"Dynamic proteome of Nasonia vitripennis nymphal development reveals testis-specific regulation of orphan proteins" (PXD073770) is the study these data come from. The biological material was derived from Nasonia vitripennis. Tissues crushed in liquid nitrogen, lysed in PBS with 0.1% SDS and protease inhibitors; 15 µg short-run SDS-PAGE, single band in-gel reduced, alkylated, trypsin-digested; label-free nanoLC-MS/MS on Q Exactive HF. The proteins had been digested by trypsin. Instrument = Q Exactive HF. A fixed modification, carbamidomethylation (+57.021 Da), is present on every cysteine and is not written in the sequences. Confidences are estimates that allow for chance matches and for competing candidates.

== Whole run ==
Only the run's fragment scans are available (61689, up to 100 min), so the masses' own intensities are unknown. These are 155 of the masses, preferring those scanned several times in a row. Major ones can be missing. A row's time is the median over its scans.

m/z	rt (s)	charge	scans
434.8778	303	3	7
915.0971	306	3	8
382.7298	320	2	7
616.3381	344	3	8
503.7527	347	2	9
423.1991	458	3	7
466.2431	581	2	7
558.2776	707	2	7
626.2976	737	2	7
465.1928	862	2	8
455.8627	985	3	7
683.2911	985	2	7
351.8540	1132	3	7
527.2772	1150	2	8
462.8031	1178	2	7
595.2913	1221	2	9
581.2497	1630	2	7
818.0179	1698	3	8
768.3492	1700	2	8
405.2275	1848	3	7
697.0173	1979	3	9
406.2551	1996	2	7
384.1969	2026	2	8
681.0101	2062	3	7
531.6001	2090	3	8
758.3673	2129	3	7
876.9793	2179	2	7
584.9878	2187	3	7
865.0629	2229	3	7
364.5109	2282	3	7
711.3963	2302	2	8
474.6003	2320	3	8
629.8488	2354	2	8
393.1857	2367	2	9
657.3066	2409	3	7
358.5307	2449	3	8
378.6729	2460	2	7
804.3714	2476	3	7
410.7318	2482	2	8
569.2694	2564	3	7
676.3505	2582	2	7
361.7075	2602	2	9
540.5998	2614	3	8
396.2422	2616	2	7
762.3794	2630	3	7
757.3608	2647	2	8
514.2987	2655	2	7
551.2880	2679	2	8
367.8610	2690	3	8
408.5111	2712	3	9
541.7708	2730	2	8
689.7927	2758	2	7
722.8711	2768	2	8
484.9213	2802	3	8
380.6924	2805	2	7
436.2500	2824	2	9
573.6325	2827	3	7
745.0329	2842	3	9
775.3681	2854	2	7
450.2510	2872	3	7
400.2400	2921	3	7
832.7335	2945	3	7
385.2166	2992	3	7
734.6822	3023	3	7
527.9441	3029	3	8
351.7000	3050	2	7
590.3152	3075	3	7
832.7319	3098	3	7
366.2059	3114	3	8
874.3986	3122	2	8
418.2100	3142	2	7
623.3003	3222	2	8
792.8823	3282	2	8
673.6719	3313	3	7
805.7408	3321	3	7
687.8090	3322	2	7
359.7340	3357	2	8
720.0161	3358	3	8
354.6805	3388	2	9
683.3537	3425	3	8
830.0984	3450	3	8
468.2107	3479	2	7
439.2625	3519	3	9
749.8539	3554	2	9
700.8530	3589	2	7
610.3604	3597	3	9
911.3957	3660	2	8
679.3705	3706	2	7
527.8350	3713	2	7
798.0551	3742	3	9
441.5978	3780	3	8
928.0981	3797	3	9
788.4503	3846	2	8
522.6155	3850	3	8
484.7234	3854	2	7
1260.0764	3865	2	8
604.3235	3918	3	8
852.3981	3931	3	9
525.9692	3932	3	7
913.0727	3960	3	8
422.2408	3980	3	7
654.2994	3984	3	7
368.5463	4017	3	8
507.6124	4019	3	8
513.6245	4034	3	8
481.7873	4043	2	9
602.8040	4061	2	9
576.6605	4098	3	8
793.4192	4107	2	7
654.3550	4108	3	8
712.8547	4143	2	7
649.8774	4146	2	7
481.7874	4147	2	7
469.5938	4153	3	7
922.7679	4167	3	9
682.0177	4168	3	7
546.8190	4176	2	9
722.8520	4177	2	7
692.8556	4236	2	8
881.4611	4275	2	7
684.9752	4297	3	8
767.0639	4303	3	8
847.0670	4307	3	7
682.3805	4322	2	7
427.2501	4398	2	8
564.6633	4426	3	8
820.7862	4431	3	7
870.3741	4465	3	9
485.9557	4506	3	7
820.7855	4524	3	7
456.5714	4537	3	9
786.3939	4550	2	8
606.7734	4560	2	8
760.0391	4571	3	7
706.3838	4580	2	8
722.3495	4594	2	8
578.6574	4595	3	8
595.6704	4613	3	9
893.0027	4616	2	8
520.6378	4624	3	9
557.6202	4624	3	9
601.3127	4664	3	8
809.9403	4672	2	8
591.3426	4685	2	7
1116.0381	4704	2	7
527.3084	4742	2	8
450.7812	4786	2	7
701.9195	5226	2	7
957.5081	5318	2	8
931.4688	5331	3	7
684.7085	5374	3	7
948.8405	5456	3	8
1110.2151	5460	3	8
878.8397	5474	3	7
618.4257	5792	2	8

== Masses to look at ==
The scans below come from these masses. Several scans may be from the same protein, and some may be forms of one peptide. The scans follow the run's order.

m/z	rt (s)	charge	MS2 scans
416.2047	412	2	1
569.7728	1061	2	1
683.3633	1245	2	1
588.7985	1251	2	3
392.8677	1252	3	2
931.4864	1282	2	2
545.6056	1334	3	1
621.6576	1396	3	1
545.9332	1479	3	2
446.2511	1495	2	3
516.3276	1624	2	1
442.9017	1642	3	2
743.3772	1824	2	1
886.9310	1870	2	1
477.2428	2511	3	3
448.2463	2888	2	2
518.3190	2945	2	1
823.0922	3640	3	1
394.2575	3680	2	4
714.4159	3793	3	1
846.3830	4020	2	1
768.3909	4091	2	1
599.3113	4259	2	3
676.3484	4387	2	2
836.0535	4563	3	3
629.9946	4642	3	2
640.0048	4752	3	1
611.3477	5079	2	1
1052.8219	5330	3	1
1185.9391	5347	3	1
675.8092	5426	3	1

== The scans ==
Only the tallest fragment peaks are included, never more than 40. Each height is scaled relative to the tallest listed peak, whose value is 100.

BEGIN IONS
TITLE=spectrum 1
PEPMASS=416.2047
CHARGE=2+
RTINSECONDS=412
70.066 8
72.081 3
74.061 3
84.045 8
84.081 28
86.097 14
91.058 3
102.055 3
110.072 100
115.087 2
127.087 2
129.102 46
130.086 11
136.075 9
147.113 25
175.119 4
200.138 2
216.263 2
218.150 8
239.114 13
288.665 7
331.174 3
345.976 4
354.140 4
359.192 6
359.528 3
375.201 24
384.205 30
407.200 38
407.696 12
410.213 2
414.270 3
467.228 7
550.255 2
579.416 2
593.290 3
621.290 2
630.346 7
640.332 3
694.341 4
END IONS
Putative peptide: HTDLM[Oxidation]AK
Probability correct: 99%
From: Uncharacterized protein (100114423, A0A7M6UDL5)
Marked peaks: 147.113 y1, 218.150 y2, 593.290 y5, 694.341 y6, 239.114 b2, 354.140 b3, 467.228 b4, 129.102 y1-H2O, 130.086 y1-NH3, 200.138 y2-H2O, 414.270 y4-CH4SO, 630.346 y6-CH4SO, 384.205 precursor-CH4SO^2, 407.200 precursor-H2O^2, 407.696 precursor-NH3^2, 74.061 imm T, 84.081 imm K-NH3, 86.097 imm L/I, 110.072 imm H

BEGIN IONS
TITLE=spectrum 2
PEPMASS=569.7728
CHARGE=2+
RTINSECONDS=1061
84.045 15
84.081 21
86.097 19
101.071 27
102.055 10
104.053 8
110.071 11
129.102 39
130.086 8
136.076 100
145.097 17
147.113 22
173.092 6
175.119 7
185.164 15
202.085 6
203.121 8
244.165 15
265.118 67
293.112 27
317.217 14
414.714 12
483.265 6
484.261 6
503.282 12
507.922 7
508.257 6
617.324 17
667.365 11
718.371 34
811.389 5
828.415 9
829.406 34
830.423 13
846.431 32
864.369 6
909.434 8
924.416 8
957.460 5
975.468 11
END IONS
Putative peptide: YEQTNGEGLK
Probability correct: 99%
From: Uncharacterized protein (100114423, A0A7M6UDL5)
Marked peaks: 147.113 y1, 317.217 y3, 503.282 y5, 617.324 y6, 718.371 y7, 846.431 y8, 975.468 y9, 293.112 b2, 129.102 y1-H2O, 130.086 y1-NH3, 828.415 y8-H2O, 829.406 y8-NH3, 414.714 y8-H2O^2, 957.460 y9-H2O, 265.118 a2, 84.045 imm E-H2O, 84.081 imm K-NH3, 86.097 imm L/I, 101.071 imm Q, 102.055 imm E, 136.076 imm Y

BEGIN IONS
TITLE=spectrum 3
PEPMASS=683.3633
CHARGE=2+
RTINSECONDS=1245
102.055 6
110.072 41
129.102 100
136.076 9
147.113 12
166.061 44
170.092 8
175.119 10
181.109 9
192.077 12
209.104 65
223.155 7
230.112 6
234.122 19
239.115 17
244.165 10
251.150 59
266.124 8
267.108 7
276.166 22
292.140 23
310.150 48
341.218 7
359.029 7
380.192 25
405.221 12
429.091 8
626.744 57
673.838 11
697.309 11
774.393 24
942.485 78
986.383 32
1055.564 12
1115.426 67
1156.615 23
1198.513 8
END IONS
Putative peptide: not identified

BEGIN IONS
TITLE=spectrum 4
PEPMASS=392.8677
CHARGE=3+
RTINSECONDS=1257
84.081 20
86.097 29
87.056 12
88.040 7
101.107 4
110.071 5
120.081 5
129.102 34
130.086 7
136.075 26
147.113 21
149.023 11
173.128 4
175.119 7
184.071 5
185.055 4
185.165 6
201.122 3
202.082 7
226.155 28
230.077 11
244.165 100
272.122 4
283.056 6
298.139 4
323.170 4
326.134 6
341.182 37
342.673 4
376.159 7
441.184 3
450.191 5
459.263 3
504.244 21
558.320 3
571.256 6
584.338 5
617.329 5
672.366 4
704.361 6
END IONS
Putative peptide: NDSLYPKDPK
Probability correct: 90%
From: Uncharacterized protein (100114423, A0A7M6UDL5)
Marked peaks: 147.113 y1, 244.165 y2, 584.338 y5, 230.077 b2, 129.102 y1-H2O, 130.086 y1-NH3, 226.155 y2-H2O, 341.182 y3-H2O, 87.056 a1, 202.082 a2, 173.128 int(SL-CO), 201.122 int(SL), 504.244 int(YPKD), 84.081 imm K-NH3, 86.097 imm L/I, 88.040 imm D, 101.107 imm K, 136.075 imm Y

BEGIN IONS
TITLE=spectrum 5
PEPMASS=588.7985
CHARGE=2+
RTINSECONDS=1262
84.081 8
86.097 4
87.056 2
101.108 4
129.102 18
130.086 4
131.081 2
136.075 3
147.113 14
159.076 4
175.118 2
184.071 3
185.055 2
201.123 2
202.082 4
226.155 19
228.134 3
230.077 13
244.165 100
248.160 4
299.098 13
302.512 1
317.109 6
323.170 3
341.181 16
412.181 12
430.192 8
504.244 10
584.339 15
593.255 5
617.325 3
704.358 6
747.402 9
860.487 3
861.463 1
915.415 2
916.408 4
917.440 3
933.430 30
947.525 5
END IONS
Same neutral mass as scan 4, at another charge and at about the same time. Shared peaks include scan 4's b2, y1, y2 and y5.
Putative peptide: NDSLYPKDPK
Probability correct: 99%
From: Uncharacterized protein (100114423, A0A7M6UDL5)
Marked peaks: 147.113 y1, 244.165 y2, 584.339 y5, 747.402 y6, 860.487 y7, 947.525 y8, 230.077 b2, 317.109 b3, 430.192 b4, 593.255 b5, 933.430 b8, 129.102 y1-H2O, 130.086 y1-NH3, 226.155 y2-H2O, 341.181 y3-H2O, 299.098 b3-H2O, 412.181 b4-H2O, 915.415 b8-H2O, 916.408 b8-NH3, 87.056 a1, 202.082 a2, 201.123 int(SL), 504.244 int(YPKD), 84.081 imm K-NH3, 86.097 imm L/I, 101.108 imm K, 136.075 imm Y

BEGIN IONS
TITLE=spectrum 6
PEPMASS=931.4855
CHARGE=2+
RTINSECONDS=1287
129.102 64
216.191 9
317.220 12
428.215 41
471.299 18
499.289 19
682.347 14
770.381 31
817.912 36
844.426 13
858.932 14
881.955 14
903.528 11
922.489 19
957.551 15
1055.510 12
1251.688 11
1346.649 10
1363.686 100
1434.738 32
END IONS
Putative peptide: VKAEAPKYEQTNGEGLK
Probability correct: 90%
From: Uncharacterized protein (100114423, A0A7M6UDL5)
Marked peaks: 317.220 y3, 1363.686 y12, 682.347 y12^2, 1434.738 y13, 817.912 y15^2, 881.955 y16^2, 499.289 b5, 129.102 y1-H2O, 1346.649 y12-NH3, 922.489 precursor-H2O^2

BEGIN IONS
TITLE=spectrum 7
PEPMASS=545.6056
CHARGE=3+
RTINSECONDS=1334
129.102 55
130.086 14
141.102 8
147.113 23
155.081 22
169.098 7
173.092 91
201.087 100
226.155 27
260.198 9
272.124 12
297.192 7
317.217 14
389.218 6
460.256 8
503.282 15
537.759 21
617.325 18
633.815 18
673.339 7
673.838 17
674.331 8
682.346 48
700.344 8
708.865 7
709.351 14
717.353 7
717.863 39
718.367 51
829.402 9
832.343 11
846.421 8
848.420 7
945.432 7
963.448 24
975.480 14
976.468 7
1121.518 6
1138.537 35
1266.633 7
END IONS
Compared with scan 6, the neutral mass is about 227.16 Da lighter. Recurring here: scan 6's y3 and y12^2. Moved by the same mass: scan 6's b5 to 272.124 (b3 here).
Putative peptide: AEAPKYEQTNGEGLK
Probability correct: 99%
From: Uncharacterized protein (100114423, A0A7M6UDL5)
Marked peaks: 147.113 y1, 260.198 y2, 317.217 y3, 503.282 y5, 617.325 y6, 718.367 y7, 975.480 y9, 1138.537 y10, 1266.633 y11, 633.815 y11^2, 682.346 y12^2, 717.863 y13^2, 201.087 b2, 272.124 b3, 129.102 y1-H2O, 130.086 y1-NH3, 829.402 y8-NH3, 1121.518 y10-NH3, 673.339 y12-H2O^2, 673.838 y12-NH3^2, 708.865 y13-H2O^2, 709.351 y13-NH3^2, 173.092 a2, 141.102 int(AP-CO), 169.098 int(AP), 226.155 int(PK), 297.192 int(APK), 389.218 int(PKY), 460.256 int(APKY)

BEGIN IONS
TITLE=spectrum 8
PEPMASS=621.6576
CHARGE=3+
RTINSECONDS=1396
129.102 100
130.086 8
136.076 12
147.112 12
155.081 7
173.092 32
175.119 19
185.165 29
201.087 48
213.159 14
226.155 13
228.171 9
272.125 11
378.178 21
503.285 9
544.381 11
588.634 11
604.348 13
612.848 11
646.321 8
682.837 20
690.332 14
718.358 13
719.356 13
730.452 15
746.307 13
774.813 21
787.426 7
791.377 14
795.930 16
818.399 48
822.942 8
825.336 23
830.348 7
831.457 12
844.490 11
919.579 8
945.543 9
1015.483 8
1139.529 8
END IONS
Putative peptide: VKAEAPKYEQTN[Deamidated]GEGLK
Probability correct: 85%
From: Uncharacterized protein (100114423, A0A7M6UDL5)
Marked peaks: 147.112 y1, 503.285 y5, 719.356 y7, 1139.529 y10, 682.837 y12^2, 718.358 y13^2, 818.399 y15^2, 588.634 y16^3, 228.171 b2, 129.102 y1-H2O, 130.086 y1-NH3, 272.125 int(AEA), 646.321 int(PKYEQ), 136.076 imm Y

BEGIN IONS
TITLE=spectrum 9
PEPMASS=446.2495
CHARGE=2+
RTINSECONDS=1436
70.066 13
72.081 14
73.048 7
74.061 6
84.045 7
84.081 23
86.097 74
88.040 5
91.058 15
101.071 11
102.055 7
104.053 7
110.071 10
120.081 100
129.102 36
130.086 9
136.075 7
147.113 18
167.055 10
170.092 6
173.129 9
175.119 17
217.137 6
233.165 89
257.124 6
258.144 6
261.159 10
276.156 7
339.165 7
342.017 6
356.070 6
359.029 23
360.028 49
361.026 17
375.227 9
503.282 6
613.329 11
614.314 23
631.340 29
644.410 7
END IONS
Putative peptide: FIQQVEK
Probability correct: 99%
From: C3H1-type domain-containing protein (100114401, A0A7M7G8D9)
Marked peaks: 147.113 y1, 276.156 y2, 375.227 y3, 503.282 y4, 631.340 y5, 261.159 b2, 129.102 y1-H2O, 130.086 y1-NH3, 258.144 y2-H2O, 613.329 y5-H2O, 614.314 y5-NH3, 233.165 a2, 257.124 int(QQ), 72.081 imm V, 84.045 imm E-H2O, 84.081 imm K-NH3, 86.097 imm L/I, 101.071 imm Q, 102.055 imm E, 120.081 imm F

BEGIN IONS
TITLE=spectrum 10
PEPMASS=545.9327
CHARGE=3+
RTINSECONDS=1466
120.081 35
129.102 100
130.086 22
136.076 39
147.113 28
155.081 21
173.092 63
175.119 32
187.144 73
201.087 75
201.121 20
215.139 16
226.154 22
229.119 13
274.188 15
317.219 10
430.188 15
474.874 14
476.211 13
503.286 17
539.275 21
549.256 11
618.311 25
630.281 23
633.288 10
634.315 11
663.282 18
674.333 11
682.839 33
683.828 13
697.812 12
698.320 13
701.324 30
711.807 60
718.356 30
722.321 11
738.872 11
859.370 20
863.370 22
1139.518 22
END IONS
Compared with scan 7, the neutral mass is about 0.98 Da heavier. Recurring here: that scan's b2, y1, y3 and y5. Shifted by that mass, divided by the ion's charge: scan 7's y6 to 618.311, y10 to 1139.518, y11^2 to 634.315, y12^2 to 682.839, y13^2 to 718.356.
Putative peptide: AEAPKYEQTN[Deamidated]GEGLK
Probability correct: 98%
From: Uncharacterized protein (100114423, A0A7M6UDL5)
Marked peaks: 147.113 y1, 317.219 y3, 503.286 y5, 618.311 y6, 1139.518 y10, 634.315 y11^2, 682.839 y12^2, 718.356 y13^2, 201.087 b2, 129.102 y1-H2O, 130.086 y1-NH3, 674.333 y12-NH3^2, 173.092 a2, 136.076 imm Y

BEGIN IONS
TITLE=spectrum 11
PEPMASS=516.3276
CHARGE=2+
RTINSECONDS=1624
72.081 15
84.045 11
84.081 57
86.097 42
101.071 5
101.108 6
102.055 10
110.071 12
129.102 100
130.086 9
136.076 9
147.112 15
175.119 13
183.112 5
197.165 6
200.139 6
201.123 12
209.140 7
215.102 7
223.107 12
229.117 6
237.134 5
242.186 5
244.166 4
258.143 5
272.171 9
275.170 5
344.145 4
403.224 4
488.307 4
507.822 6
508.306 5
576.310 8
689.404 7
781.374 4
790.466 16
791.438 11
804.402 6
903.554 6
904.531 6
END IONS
Putative peptide: KLTSTLLQK
Probability correct: 99%
From: Glucosidase II subunit alpha (A0A7M6URH4)
Marked peaks: 147.112 y1, 275.170 y2, 790.466 y7, 903.554 y8, 242.186 b2, 129.102 y1-H2O, 130.086 y1-NH3, 258.143 y2-NH3, 101.108 a1, 84.045 imm Q-NH3, 84.081 imm K-NH3, 86.097 imm L/I, 101.071 imm Q

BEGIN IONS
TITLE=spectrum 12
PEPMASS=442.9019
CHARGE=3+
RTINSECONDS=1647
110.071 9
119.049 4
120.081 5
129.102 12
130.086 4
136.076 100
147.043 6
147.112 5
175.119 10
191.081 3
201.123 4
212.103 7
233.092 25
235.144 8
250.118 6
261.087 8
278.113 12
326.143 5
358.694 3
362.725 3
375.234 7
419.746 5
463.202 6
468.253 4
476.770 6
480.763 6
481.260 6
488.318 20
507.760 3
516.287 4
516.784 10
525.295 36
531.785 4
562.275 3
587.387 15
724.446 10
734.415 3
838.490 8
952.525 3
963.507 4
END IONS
Putative peptide: YNPNNHVLTVR
Probability correct: 99%
From: Glucosidase II subunit alpha (A0A7M6URH4)
Marked peaks: 175.119 y1, 375.234 y3, 488.318 y4, 587.387 y5, 724.446 y6, 362.725 y6^2, 838.490 y7, 419.746 y7^2, 952.525 y8, 476.770 y8^2, 525.295 y9^2, 278.113 b2, 468.253 y8-NH3^2, 516.287 y9-H2O^2, 516.784 y9-NH3^2, 261.087 b2-NH3, 250.118 a2, 201.123 int(TV), 212.103 int(NP), 326.143 int(NPN), 463.202 int(PNNH), 562.275 int(PNNHV), 110.071 imm H, 136.076 imm Y

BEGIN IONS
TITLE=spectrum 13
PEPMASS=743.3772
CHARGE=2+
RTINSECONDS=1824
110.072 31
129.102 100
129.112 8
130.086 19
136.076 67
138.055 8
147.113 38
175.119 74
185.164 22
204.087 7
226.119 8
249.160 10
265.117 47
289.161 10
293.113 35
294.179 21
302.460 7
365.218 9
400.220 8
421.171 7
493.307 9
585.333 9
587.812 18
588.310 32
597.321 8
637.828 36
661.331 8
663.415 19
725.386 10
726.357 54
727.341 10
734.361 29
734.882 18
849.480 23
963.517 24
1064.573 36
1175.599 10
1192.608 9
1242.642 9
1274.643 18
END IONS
Putative peptide: YEQTNGEGLKAFK picked at isotope +1
Probability correct: 99%
From: Uncharacterized protein (100114423, A0A7M6UDL5)
Marked peaks: 147.113 y1, 294.179 y2, 365.218 y3, 493.307 y4, 663.415 y6, 849.480 y8, 963.517 y9, 1064.573 y10, 661.331 y12^2, 293.113 b2, 421.171 b3, 129.102 y1-H2O, 130.086 y1-NH3, 1175.599 y11-NH3, 587.812 y11-H2O^2, 588.310 y11-NH3^2, 265.117 a2, 734.361 precursor-NH3^2, 136.076 imm Y

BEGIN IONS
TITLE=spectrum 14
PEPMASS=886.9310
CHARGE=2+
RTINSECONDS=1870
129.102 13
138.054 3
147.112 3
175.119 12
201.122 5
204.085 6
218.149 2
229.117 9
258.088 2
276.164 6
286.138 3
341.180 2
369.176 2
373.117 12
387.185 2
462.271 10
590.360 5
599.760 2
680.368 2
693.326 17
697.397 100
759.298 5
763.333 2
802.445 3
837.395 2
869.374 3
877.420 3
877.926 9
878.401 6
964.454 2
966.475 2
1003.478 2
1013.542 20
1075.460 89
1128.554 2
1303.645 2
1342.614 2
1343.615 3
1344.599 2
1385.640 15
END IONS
Putative peptide: VEGTPCDPNPDKPFAK picked at isotope +1
Probability correct: 90%
From: Uncharacterized protein (100679074, A0A7M7GDB1)
Marked peaks: 147.112 y1, 218.149 y2, 462.271 y4, 590.360 y5, 802.445 y7, 1013.542 y9, 1128.554 y10, 1385.640 y12, 693.326 y12^2, 229.117 b2, 286.138 b3, 387.185 b4, 759.298 b7, 129.102 y1-H2O, 369.176 b4-H2O, 201.122 a2, 877.420 precursor-H2O^2, 341.180 int(PDK), 373.117 int(PCD), 877.926 precursor-H2O^2 M+1

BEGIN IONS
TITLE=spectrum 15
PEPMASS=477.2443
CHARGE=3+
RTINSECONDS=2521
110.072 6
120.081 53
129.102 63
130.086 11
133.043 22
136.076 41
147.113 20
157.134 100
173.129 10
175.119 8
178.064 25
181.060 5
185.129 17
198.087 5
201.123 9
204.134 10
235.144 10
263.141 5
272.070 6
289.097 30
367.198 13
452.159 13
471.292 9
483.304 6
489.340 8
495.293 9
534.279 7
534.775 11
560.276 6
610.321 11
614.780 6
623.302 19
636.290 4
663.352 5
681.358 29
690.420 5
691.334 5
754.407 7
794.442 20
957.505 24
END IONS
Putative peptide: AICQYLADKYGK
Probability correct: 99%
From: Uncharacterized protein (100114423, A0A7M6UDL5)
Marked peaks: 147.113 y1, 204.134 y2, 367.198 y3, 495.293 y4, 610.321 y5, 681.358 y6, 794.442 y7, 957.505 y8, 623.302 y10^2, 185.129 b2, 129.102 y1-H2O, 130.086 y1-NH3, 663.352 y6-H2O, 534.279 y9-H2O^2, 534.775 y9-NH3^2, 157.134 a2, 289.097 int(CQ), 452.159 int(CQY), 133.043 imm C(cam), 136.076 imm Y

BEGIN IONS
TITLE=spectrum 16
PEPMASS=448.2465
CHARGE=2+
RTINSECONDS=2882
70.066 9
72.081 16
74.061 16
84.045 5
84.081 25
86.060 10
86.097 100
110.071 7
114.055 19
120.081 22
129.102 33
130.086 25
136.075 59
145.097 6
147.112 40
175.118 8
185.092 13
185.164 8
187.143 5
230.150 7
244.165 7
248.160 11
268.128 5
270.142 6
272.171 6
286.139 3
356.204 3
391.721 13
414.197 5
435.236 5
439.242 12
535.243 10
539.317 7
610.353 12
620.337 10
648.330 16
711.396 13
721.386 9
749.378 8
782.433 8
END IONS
Putative peptide: no confident match

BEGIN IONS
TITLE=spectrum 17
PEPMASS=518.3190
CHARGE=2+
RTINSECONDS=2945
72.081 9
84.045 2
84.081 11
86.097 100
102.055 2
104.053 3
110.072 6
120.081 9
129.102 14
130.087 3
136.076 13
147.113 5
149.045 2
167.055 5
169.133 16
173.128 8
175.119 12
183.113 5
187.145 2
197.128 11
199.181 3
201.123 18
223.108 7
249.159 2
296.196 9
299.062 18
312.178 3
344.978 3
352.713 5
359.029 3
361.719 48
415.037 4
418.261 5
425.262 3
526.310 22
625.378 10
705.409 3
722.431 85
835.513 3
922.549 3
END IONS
Putative peptide: LSIPVTLHR
Probability correct: 99%
From: Glucosidase II subunit alpha (A0A7M6URH4)
Marked peaks: 175.119 y1, 312.178 y2, 425.262 y3, 526.310 y4, 625.378 y5, 722.431 y6, 361.719 y6^2, 835.513 y7, 418.261 y7^2, 922.549 y8, 201.123 b2, 705.409 y6-NH3, 352.713 y6-H2O^2, 183.113 b2-H2O, 296.196 b3-H2O, 173.128 a2, 169.133 int(PV-CO), 197.128 int(PV), 72.081 imm V, 86.097 imm L/I, 110.072 imm H

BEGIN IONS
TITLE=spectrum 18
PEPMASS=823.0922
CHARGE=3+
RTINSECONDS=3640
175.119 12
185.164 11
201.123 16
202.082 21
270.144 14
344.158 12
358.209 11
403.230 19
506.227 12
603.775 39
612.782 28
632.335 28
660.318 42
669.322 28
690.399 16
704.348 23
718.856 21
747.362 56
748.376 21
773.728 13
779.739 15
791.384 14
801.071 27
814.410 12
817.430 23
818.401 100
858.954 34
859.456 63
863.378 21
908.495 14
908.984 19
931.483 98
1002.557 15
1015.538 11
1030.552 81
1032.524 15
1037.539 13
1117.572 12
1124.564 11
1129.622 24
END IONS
Putative peptide: STVAM[Oxidation]KNDPYTLVVIADTQGQAK picked at isotope +1
Probability correct: 99%
From: Glucosidase II subunit alpha (A0A7M6URH4)
Marked peaks: 403.230 y4, 632.335 y6, 747.362 y7, 818.401 y8, 931.483 y9, 1030.552 y10, 1129.622 y11, 506.227 b5, 612.782 b11^2, 669.322 b12^2, 718.856 b13^2, 1032.524 b19^2, 201.123 y2-NH3, 270.144 b3-H2O, 603.775 b11-H2O^2, 660.318 b12-H2O^2

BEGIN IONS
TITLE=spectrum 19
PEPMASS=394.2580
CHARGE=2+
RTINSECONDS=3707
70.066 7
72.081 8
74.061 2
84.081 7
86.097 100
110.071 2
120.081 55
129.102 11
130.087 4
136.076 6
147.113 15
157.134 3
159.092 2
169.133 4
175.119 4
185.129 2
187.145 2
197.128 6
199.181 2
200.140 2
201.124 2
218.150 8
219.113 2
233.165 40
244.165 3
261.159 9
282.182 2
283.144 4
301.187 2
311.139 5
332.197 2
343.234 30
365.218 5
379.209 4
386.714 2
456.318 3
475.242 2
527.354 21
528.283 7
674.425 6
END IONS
Putative peptide: LFALPVK
Probability correct: 95%
From: Uncharacterized protein (100679074, A0A7M7GDB1)
Marked peaks: 147.113 y1, 343.234 y3, 456.318 y4, 527.354 y5, 674.425 y6, 261.159 b2, 332.197 b3, 129.102 y1-H2O, 130.087 y1-NH3, 233.165 a2, 157.134 int(AL-CO), 169.133 int(PV-CO), 185.129 int(AL), 197.128 int(PV), 219.113 int(FA), 282.182 int(ALP), 70.066 imm P, 72.081 imm V, 84.081 imm K-NH3, 86.097 imm L/I, 120.081 imm F

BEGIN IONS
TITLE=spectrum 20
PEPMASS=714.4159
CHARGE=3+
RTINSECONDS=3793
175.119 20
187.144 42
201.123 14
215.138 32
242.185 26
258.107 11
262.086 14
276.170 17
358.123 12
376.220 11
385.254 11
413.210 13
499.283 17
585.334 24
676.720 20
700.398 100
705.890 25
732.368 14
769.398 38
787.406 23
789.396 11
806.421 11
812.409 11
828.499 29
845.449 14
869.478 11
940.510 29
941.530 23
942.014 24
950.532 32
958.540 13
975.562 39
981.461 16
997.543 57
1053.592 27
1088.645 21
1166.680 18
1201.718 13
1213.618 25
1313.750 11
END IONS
Putative peptide: LKEQQELALLFKPVQTQK
Probability correct: 99%
From: C3H1-type domain-containing protein (100114401, A0A7M7G8D9)
Marked peaks: 376.220 y3, 700.398 y6, 828.499 y7, 975.562 y8, 1088.645 y9, 1201.718 y10, 950.532 y16^2, 676.720 y17^3, 242.185 b2, 499.283 b4, 869.478 b7, 940.510 b8, 1053.592 b9, 1166.680 b10, 1313.750 b11, 585.334 y5-H2O, 958.540 y8-NH3, 941.530 y16-H2O^2, 942.014 y16-NH3^2, 258.107 int(EQ), 276.170 int(FK)

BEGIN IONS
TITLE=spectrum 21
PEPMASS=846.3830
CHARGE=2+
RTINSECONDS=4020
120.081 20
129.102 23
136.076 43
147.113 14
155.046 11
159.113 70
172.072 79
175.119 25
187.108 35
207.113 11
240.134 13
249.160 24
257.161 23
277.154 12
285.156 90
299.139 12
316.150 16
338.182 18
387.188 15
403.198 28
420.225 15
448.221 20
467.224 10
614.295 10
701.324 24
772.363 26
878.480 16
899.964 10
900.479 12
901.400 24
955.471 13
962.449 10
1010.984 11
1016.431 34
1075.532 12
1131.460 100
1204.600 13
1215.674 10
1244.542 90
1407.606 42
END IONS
Putative peptide: GNLYIDDEASFEYR
Probability correct: 99%
From: Glucosidase II subunit alpha (A0A7M6URH4)
Marked peaks: 175.119 y1, 338.182 y2, 467.224 y3, 614.295 y4, 701.324 y5, 772.363 y6, 901.400 y7, 1016.431 y8, 1131.460 y9, 1244.542 y10, 1407.606 y11, 172.072 b2, 285.156 b3, 448.221 b4, 155.046 b2-NH3, 257.161 a3, 420.225 a4, 249.160 int(LY-CO), 277.154 int(LY), 120.081 imm F, 136.076 imm Y

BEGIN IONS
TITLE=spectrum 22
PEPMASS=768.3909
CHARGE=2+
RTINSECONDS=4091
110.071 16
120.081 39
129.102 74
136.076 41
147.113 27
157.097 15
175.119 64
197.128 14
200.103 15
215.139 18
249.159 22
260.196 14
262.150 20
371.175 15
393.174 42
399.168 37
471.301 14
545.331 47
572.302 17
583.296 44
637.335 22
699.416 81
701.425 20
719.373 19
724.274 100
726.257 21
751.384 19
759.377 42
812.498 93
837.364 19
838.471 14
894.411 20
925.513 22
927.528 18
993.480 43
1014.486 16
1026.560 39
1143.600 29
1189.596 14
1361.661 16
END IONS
Putative peptide: unassigned

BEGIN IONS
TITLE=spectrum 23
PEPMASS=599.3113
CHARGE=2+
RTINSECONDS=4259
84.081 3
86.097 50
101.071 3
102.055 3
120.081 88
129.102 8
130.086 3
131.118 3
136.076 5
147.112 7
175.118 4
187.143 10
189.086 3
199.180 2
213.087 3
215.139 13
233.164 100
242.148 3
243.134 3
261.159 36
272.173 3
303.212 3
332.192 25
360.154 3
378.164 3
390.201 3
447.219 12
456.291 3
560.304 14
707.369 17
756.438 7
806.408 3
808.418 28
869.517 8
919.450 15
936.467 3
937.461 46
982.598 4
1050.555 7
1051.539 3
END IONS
Putative peptide: FLETFLDGQK
Probability correct: 99%
From: Uncharacterized protein (100114423, A0A7M6UDL5)
Marked peaks: 147.112 y1, 332.192 y3, 447.219 y4, 560.304 y5, 707.369 y6, 808.418 y7, 937.461 y8, 261.159 b2, 390.201 b3, 129.102 y1-H2O, 130.086 y1-NH3, 919.450 y8-H2O, 233.164 a2, 243.134 int(LE), 360.154 int(ETF-H2O), 378.164 int(ETF), 84.081 imm K-NH3, 86.097 imm L/I, 101.071 imm Q, 102.055 imm E, 120.081 imm F
Further peaks fit a co-eluting peptide: TLILSNVIAPR/2 at m/z 598.87, with 175.118 y1, 215.139 b2, 272.173 y2, 456.291 y4, 756.438 y7, 869.517 y8, 982.598 y9

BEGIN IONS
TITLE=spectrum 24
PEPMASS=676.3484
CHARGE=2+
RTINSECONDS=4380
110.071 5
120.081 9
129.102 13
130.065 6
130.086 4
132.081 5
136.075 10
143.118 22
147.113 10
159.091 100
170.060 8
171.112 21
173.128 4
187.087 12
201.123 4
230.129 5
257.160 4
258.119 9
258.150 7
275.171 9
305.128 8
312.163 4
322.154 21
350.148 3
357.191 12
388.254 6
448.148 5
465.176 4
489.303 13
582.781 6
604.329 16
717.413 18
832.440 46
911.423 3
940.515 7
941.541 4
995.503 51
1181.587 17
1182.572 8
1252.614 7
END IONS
Putative peptide: VAWYDIDTLQK
Probability correct: 99%
From: Glucosidase II subunit alpha (A0A7M6URH4)
Marked peaks: 147.113 y1, 275.171 y2, 388.254 y3, 489.303 y4, 604.329 y5, 717.413 y6, 832.440 y7, 995.503 y8, 1181.587 y9, 1252.614 y10, 171.112 b2, 357.191 b3, 129.102 y1-H2O, 130.086 y1-NH3, 257.160 y2-H2O, 582.781 y9-NH3^2, 143.118 a2, 322.154 int(WY-CO), 350.148 int(WY), 465.176 int(WYD), 136.075 imm Y, 159.091 imm W

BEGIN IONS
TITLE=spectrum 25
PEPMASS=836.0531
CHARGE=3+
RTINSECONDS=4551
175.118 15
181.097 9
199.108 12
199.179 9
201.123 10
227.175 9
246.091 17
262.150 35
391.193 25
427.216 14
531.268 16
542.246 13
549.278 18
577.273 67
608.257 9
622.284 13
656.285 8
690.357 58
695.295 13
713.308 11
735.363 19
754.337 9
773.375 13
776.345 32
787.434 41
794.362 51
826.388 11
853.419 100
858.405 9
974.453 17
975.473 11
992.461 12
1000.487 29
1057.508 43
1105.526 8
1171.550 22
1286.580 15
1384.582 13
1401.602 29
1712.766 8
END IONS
Putative peptide: MNPQHSVPTIDDNGFYLWESR
Probability correct: 99%
From: Uncharacterized protein (100114423, A0A7M6UDL5)
Marked peaks: 175.118 y1, 262.150 y2, 391.193 y3, 577.273 y4, 690.357 y5, 853.419 y6, 427.216 y6^2, 1000.487 y7, 1057.508 y8, 1171.550 y9, 1286.580 y10, 1401.602 y11, 246.091 b2, 608.257 b5, 695.295 b6, 794.362 b7, 992.461 b9, 1384.582 y11-NH3, 776.345 b7-H2O, 974.453 b9-H2O, 181.097 int(PT-H2O), 199.108 int(PT), 542.246 int(PTIDD), 549.278 int(PQHSV), 656.285 int(PTIDDN)

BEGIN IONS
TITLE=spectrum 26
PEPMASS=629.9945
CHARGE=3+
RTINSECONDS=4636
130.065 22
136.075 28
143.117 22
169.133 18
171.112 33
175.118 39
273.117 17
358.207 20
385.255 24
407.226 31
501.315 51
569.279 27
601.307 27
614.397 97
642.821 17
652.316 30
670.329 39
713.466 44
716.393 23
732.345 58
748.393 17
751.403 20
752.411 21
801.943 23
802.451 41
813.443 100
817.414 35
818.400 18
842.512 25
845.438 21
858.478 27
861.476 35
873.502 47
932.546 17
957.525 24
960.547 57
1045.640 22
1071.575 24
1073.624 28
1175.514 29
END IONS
Putative peptide: REPWTFNDEVINIVR
Probability correct: 99%
From: Glucosidase II subunit alpha (A0A7M6URH4)
Marked peaks: 175.118 y1, 501.315 y4, 614.397 y5, 713.466 y6, 842.512 y7, 957.525 y8, 1071.575 y9, 569.279 b4, 670.329 b5, 1175.514 b9, 601.307 y10-NH3^2, 652.316 b5-H2O

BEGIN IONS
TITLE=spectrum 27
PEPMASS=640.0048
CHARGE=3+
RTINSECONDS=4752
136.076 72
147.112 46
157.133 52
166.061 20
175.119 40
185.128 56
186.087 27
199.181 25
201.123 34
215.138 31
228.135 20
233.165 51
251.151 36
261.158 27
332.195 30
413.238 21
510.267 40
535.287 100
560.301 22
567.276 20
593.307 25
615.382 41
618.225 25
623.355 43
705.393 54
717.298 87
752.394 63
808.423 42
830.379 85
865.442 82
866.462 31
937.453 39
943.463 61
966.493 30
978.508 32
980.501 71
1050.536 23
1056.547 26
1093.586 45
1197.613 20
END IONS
Relative to scan 23, the neutral mass is about 720.38 Da heavier. Shared peaks include that scan's y1, y3, y5, y7 and y8.
Putative peptide: IHDNLKFLETFLDGQK
Probability correct: 99%
From: Uncharacterized protein (100114423, A0A7M6UDL5)
Marked peaks: 147.112 y1, 332.195 y3, 560.301 y5, 808.423 y7, 937.453 y8, 1050.536 y9, 1197.613 y10, 251.151 b2, 593.307 b5, 1093.586 b9-NH3
Further peaks fit a co-eluting peptide: RGDCEVILLCGLPFSGK/3 at m/z 640.99, with 535.287 y5, 618.225 b5, 705.393 y7, 717.298 b6, 830.379 b7, 943.463 b8, 978.508 y9, 1056.547 b9

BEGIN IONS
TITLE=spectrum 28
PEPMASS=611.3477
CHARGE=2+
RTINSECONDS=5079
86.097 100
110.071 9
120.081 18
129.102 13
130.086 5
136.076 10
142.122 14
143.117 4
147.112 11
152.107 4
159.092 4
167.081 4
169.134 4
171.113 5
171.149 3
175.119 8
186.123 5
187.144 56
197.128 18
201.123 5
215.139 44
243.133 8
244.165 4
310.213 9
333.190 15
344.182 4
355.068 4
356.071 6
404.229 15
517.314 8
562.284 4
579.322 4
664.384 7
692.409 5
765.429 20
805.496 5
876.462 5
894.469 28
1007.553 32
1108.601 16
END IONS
Putative peptide: ITLETFLAWK
Probability correct: 99%
From: C3H1-type domain-containing protein (100114401, A0A7M7G8D9)
Marked peaks: 147.112 y1, 333.190 y2, 404.229 y3, 517.314 y4, 664.384 y5, 765.429 y6, 894.469 y7, 1007.553 y8, 1108.601 y9, 215.139 b2, 129.102 y1-H2O, 130.086 y1-NH3, 876.462 y7-H2O, 197.128 b2-H2O, 310.213 b3-H2O, 187.144 a2, 243.133 int(LE), 344.182 int(TLE), 86.097 imm L/I, 120.081 imm F, 159.092 imm W

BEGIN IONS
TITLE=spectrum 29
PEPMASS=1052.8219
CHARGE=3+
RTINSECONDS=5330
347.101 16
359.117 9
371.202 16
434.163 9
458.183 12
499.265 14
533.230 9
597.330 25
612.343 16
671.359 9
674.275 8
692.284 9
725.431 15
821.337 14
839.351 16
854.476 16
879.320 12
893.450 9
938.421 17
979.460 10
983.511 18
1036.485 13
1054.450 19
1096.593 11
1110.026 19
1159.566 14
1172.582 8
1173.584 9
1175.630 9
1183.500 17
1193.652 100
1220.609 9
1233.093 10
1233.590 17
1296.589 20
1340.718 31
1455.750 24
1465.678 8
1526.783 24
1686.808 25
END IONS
Putative peptide: VGGEDSFFVFNGDVCADFPLEELLQSHK
Probability correct: 99%
From: Uncharacterized protein (100679074, A0A7M7GDB1)
Marked peaks: 371.202 y3, 499.265 y4, 612.343 y5, 725.431 y6, 854.476 y7, 983.511 y8, 1096.593 y9, 1193.652 y10, 597.330 y10^2, 1340.718 y11, 1455.750 y12, 1526.783 y13, 1686.808 y14, 893.450 y15^2, 979.460 y17^2, 1036.485 y18^2, 1110.026 y19^2, 1159.566 y20^2, 1233.093 y21^2, 458.183 b5, 692.284 b7, 839.351 b8, 938.421 b9, 1175.630 y10-H2O, 674.275 b7-H2O, 821.337 b8-H2O, 347.101 int(CAD), 359.117 int(GGED), 434.163 int(FNGD), 1233.590 y21^2 M+1

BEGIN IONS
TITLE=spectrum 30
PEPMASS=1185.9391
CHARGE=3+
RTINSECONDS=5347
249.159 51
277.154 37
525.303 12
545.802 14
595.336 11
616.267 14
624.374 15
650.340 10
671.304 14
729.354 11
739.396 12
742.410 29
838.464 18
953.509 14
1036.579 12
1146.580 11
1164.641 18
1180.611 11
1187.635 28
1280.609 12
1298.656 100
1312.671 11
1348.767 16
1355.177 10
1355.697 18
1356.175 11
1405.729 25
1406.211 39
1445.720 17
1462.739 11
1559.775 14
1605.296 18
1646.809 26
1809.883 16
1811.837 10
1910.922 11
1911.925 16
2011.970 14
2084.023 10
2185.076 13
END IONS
Putative peptide: YLAGNNLTIADLLTATTYSNFPFTDVDVSKYK
Probability correct: 99%
From: Uncharacterized protein (100114423, A0A7M6UDL5)
Marked peaks: 525.303 y4, 624.374 y5, 739.396 y6, 838.464 y7, 953.509 y8, 1298.656 y11, 1445.720 y12, 1559.775 y13, 1646.809 y14, 1809.883 y15, 1910.922 y16, 2011.970 y17, 1355.177 y24^2, 1405.729 y25^2, 277.154 b2, 1146.580 b11, 616.267 b6-NH3, 729.354 b7-NH3, 1355.697 b13-NH3, 249.159 a2, 1911.925 y16 M+1

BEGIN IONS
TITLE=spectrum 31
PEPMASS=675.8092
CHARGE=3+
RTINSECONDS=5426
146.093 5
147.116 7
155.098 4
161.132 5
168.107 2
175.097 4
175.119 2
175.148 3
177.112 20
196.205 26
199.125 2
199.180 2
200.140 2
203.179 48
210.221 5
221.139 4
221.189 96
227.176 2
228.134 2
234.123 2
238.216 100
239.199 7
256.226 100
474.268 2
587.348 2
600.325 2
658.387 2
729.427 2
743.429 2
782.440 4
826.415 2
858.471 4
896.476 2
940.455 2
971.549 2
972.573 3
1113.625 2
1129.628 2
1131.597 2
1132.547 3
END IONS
Putative peptide: no peptide assigned

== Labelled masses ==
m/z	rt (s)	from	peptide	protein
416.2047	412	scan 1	HTDLM[Oxidation]AK	Uncharacterized protein (A0A7M6UDL5)
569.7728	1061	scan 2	YEQTNGEGLK	Uncharacterized protein (A0A7M6UDL5)
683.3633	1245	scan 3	unknown	-
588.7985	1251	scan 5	NDSLYPKDPK	Uncharacterized protein (A0A7M6UDL5)
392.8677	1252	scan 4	NDSLYPKDPK	Uncharacterized protein (A0A7M6UDL5)
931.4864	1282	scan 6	VKAEAPKYEQTNGEGLK	Uncharacterized protein (A0A7M6UDL5)
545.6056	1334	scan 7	AEAPKYEQTNGEGLK	Uncharacterized protein (A0A7M6UDL5)
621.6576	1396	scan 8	VKAEAPKYEQTN[Deamidated]GEGLK	Uncharacterized protein (A0A7M6UDL5)
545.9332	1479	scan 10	AEAPKYEQTN[Deamidated]GEGLK	Uncharacterized protein (A0A7M6UDL5)
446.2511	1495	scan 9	FIQQVEK	C3H1-type domain-containing protein (A0A7M7G8D9)
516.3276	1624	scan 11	KLTSTLLQK	Glucosidase II subunit alpha (A0A7M6URH4)
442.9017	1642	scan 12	YNPNNHVLTVR	Glucosidase II subunit alpha (A0A7M6URH4)
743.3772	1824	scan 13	YEQTNGEGLKAFK picked at isotope +1	Uncharacterized protein (A0A7M6UDL5)
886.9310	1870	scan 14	VEGTPCDPNPDKPFAK picked at isotope +1	Uncharacterized protein (A0A7M7GDB1)
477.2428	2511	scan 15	AICQYLADKYGK	Uncharacterized protein (A0A7M6UDL5)
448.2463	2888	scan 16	unknown	-
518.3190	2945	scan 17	LSIPVTLHR	Glucosidase II subunit alpha (A0A7M6URH4)
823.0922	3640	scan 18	STVAM[Oxidation]KNDPYTLVVIADTQGQAK picked at isotope +1	Glucosidase II subunit alpha (A0A7M6URH4)
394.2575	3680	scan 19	LFALPVK	Uncharacterized protein (A0A7M7GDB1)
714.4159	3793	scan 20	LKEQQELALLFKPVQTQK	C3H1-type domain-containing protein (A0A7M7G8D9)
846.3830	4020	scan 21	GNLYIDDEASFEYR	Glucosidase II subunit alpha (A0A7M6URH4)
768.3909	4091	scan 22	unknown	-
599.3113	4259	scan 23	FLETFLDGQK	Uncharacterized protein (A0A7M6UDL5)
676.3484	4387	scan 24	VAWYDIDTLQK	Glucosidase II subunit alpha (A0A7M6URH4)
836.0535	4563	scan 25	MNPQHSVPTIDDNGFYLWESR	Uncharacterized protein (A0A7M6UDL5)
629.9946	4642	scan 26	REPWTFNDEVINIVR	Glucosidase II subunit alpha (A0A7M6URH4)
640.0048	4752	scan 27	IHDNLKFLETFLDGQK	Uncharacterized protein (A0A7M6UDL5)
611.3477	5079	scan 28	ITLETFLAWK	C3H1-type domain-containing protein (A0A7M7G8D9)
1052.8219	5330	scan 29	VGGEDSFFVFNGDVCADFPLEELLQSHK	Uncharacterized protein (A0A7M7GDB1)
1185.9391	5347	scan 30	YLAGNNLTIADLLTATTYSNFPFTDVDVSKYK	Uncharacterized protein (A0A7M6UDL5)
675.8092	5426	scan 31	unknown	-

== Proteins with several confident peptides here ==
- Scans 1, 2, 4, 5, 6, 7, 8, 10, 13, 15, 23, 25, 27 and 30: 11 peptides of Uncharacterized protein (100114423, A0A7M6UDL5). These scans cover residues 32-38, 48-90, 131-178 and 187-206 of its 215 residues.
- Scans 9, 20 and 28: 3 peptides of C3H1-type domain-containing protein (100114401, A0A7M7G8D9). These scans cover residues 42-48, 72-89 and 245-254 of its 406 residues.
- Scans 11, 12, 17, 18, 21, 24 and 26: 7 peptides of Glucosidase II subunit alpha (A0A7M6URH4). These scans cover residues 666-680, 757-767, 774-782, 802-838, 853-861 and 902-912 of its 928 residues.
- Scans 14, 19 and 29: 3 peptides of Uncharacterized protein (100679074, A0A7M7GDB1). These scans cover residues 102-129, 233-239 and 350-365 of its 418 residues.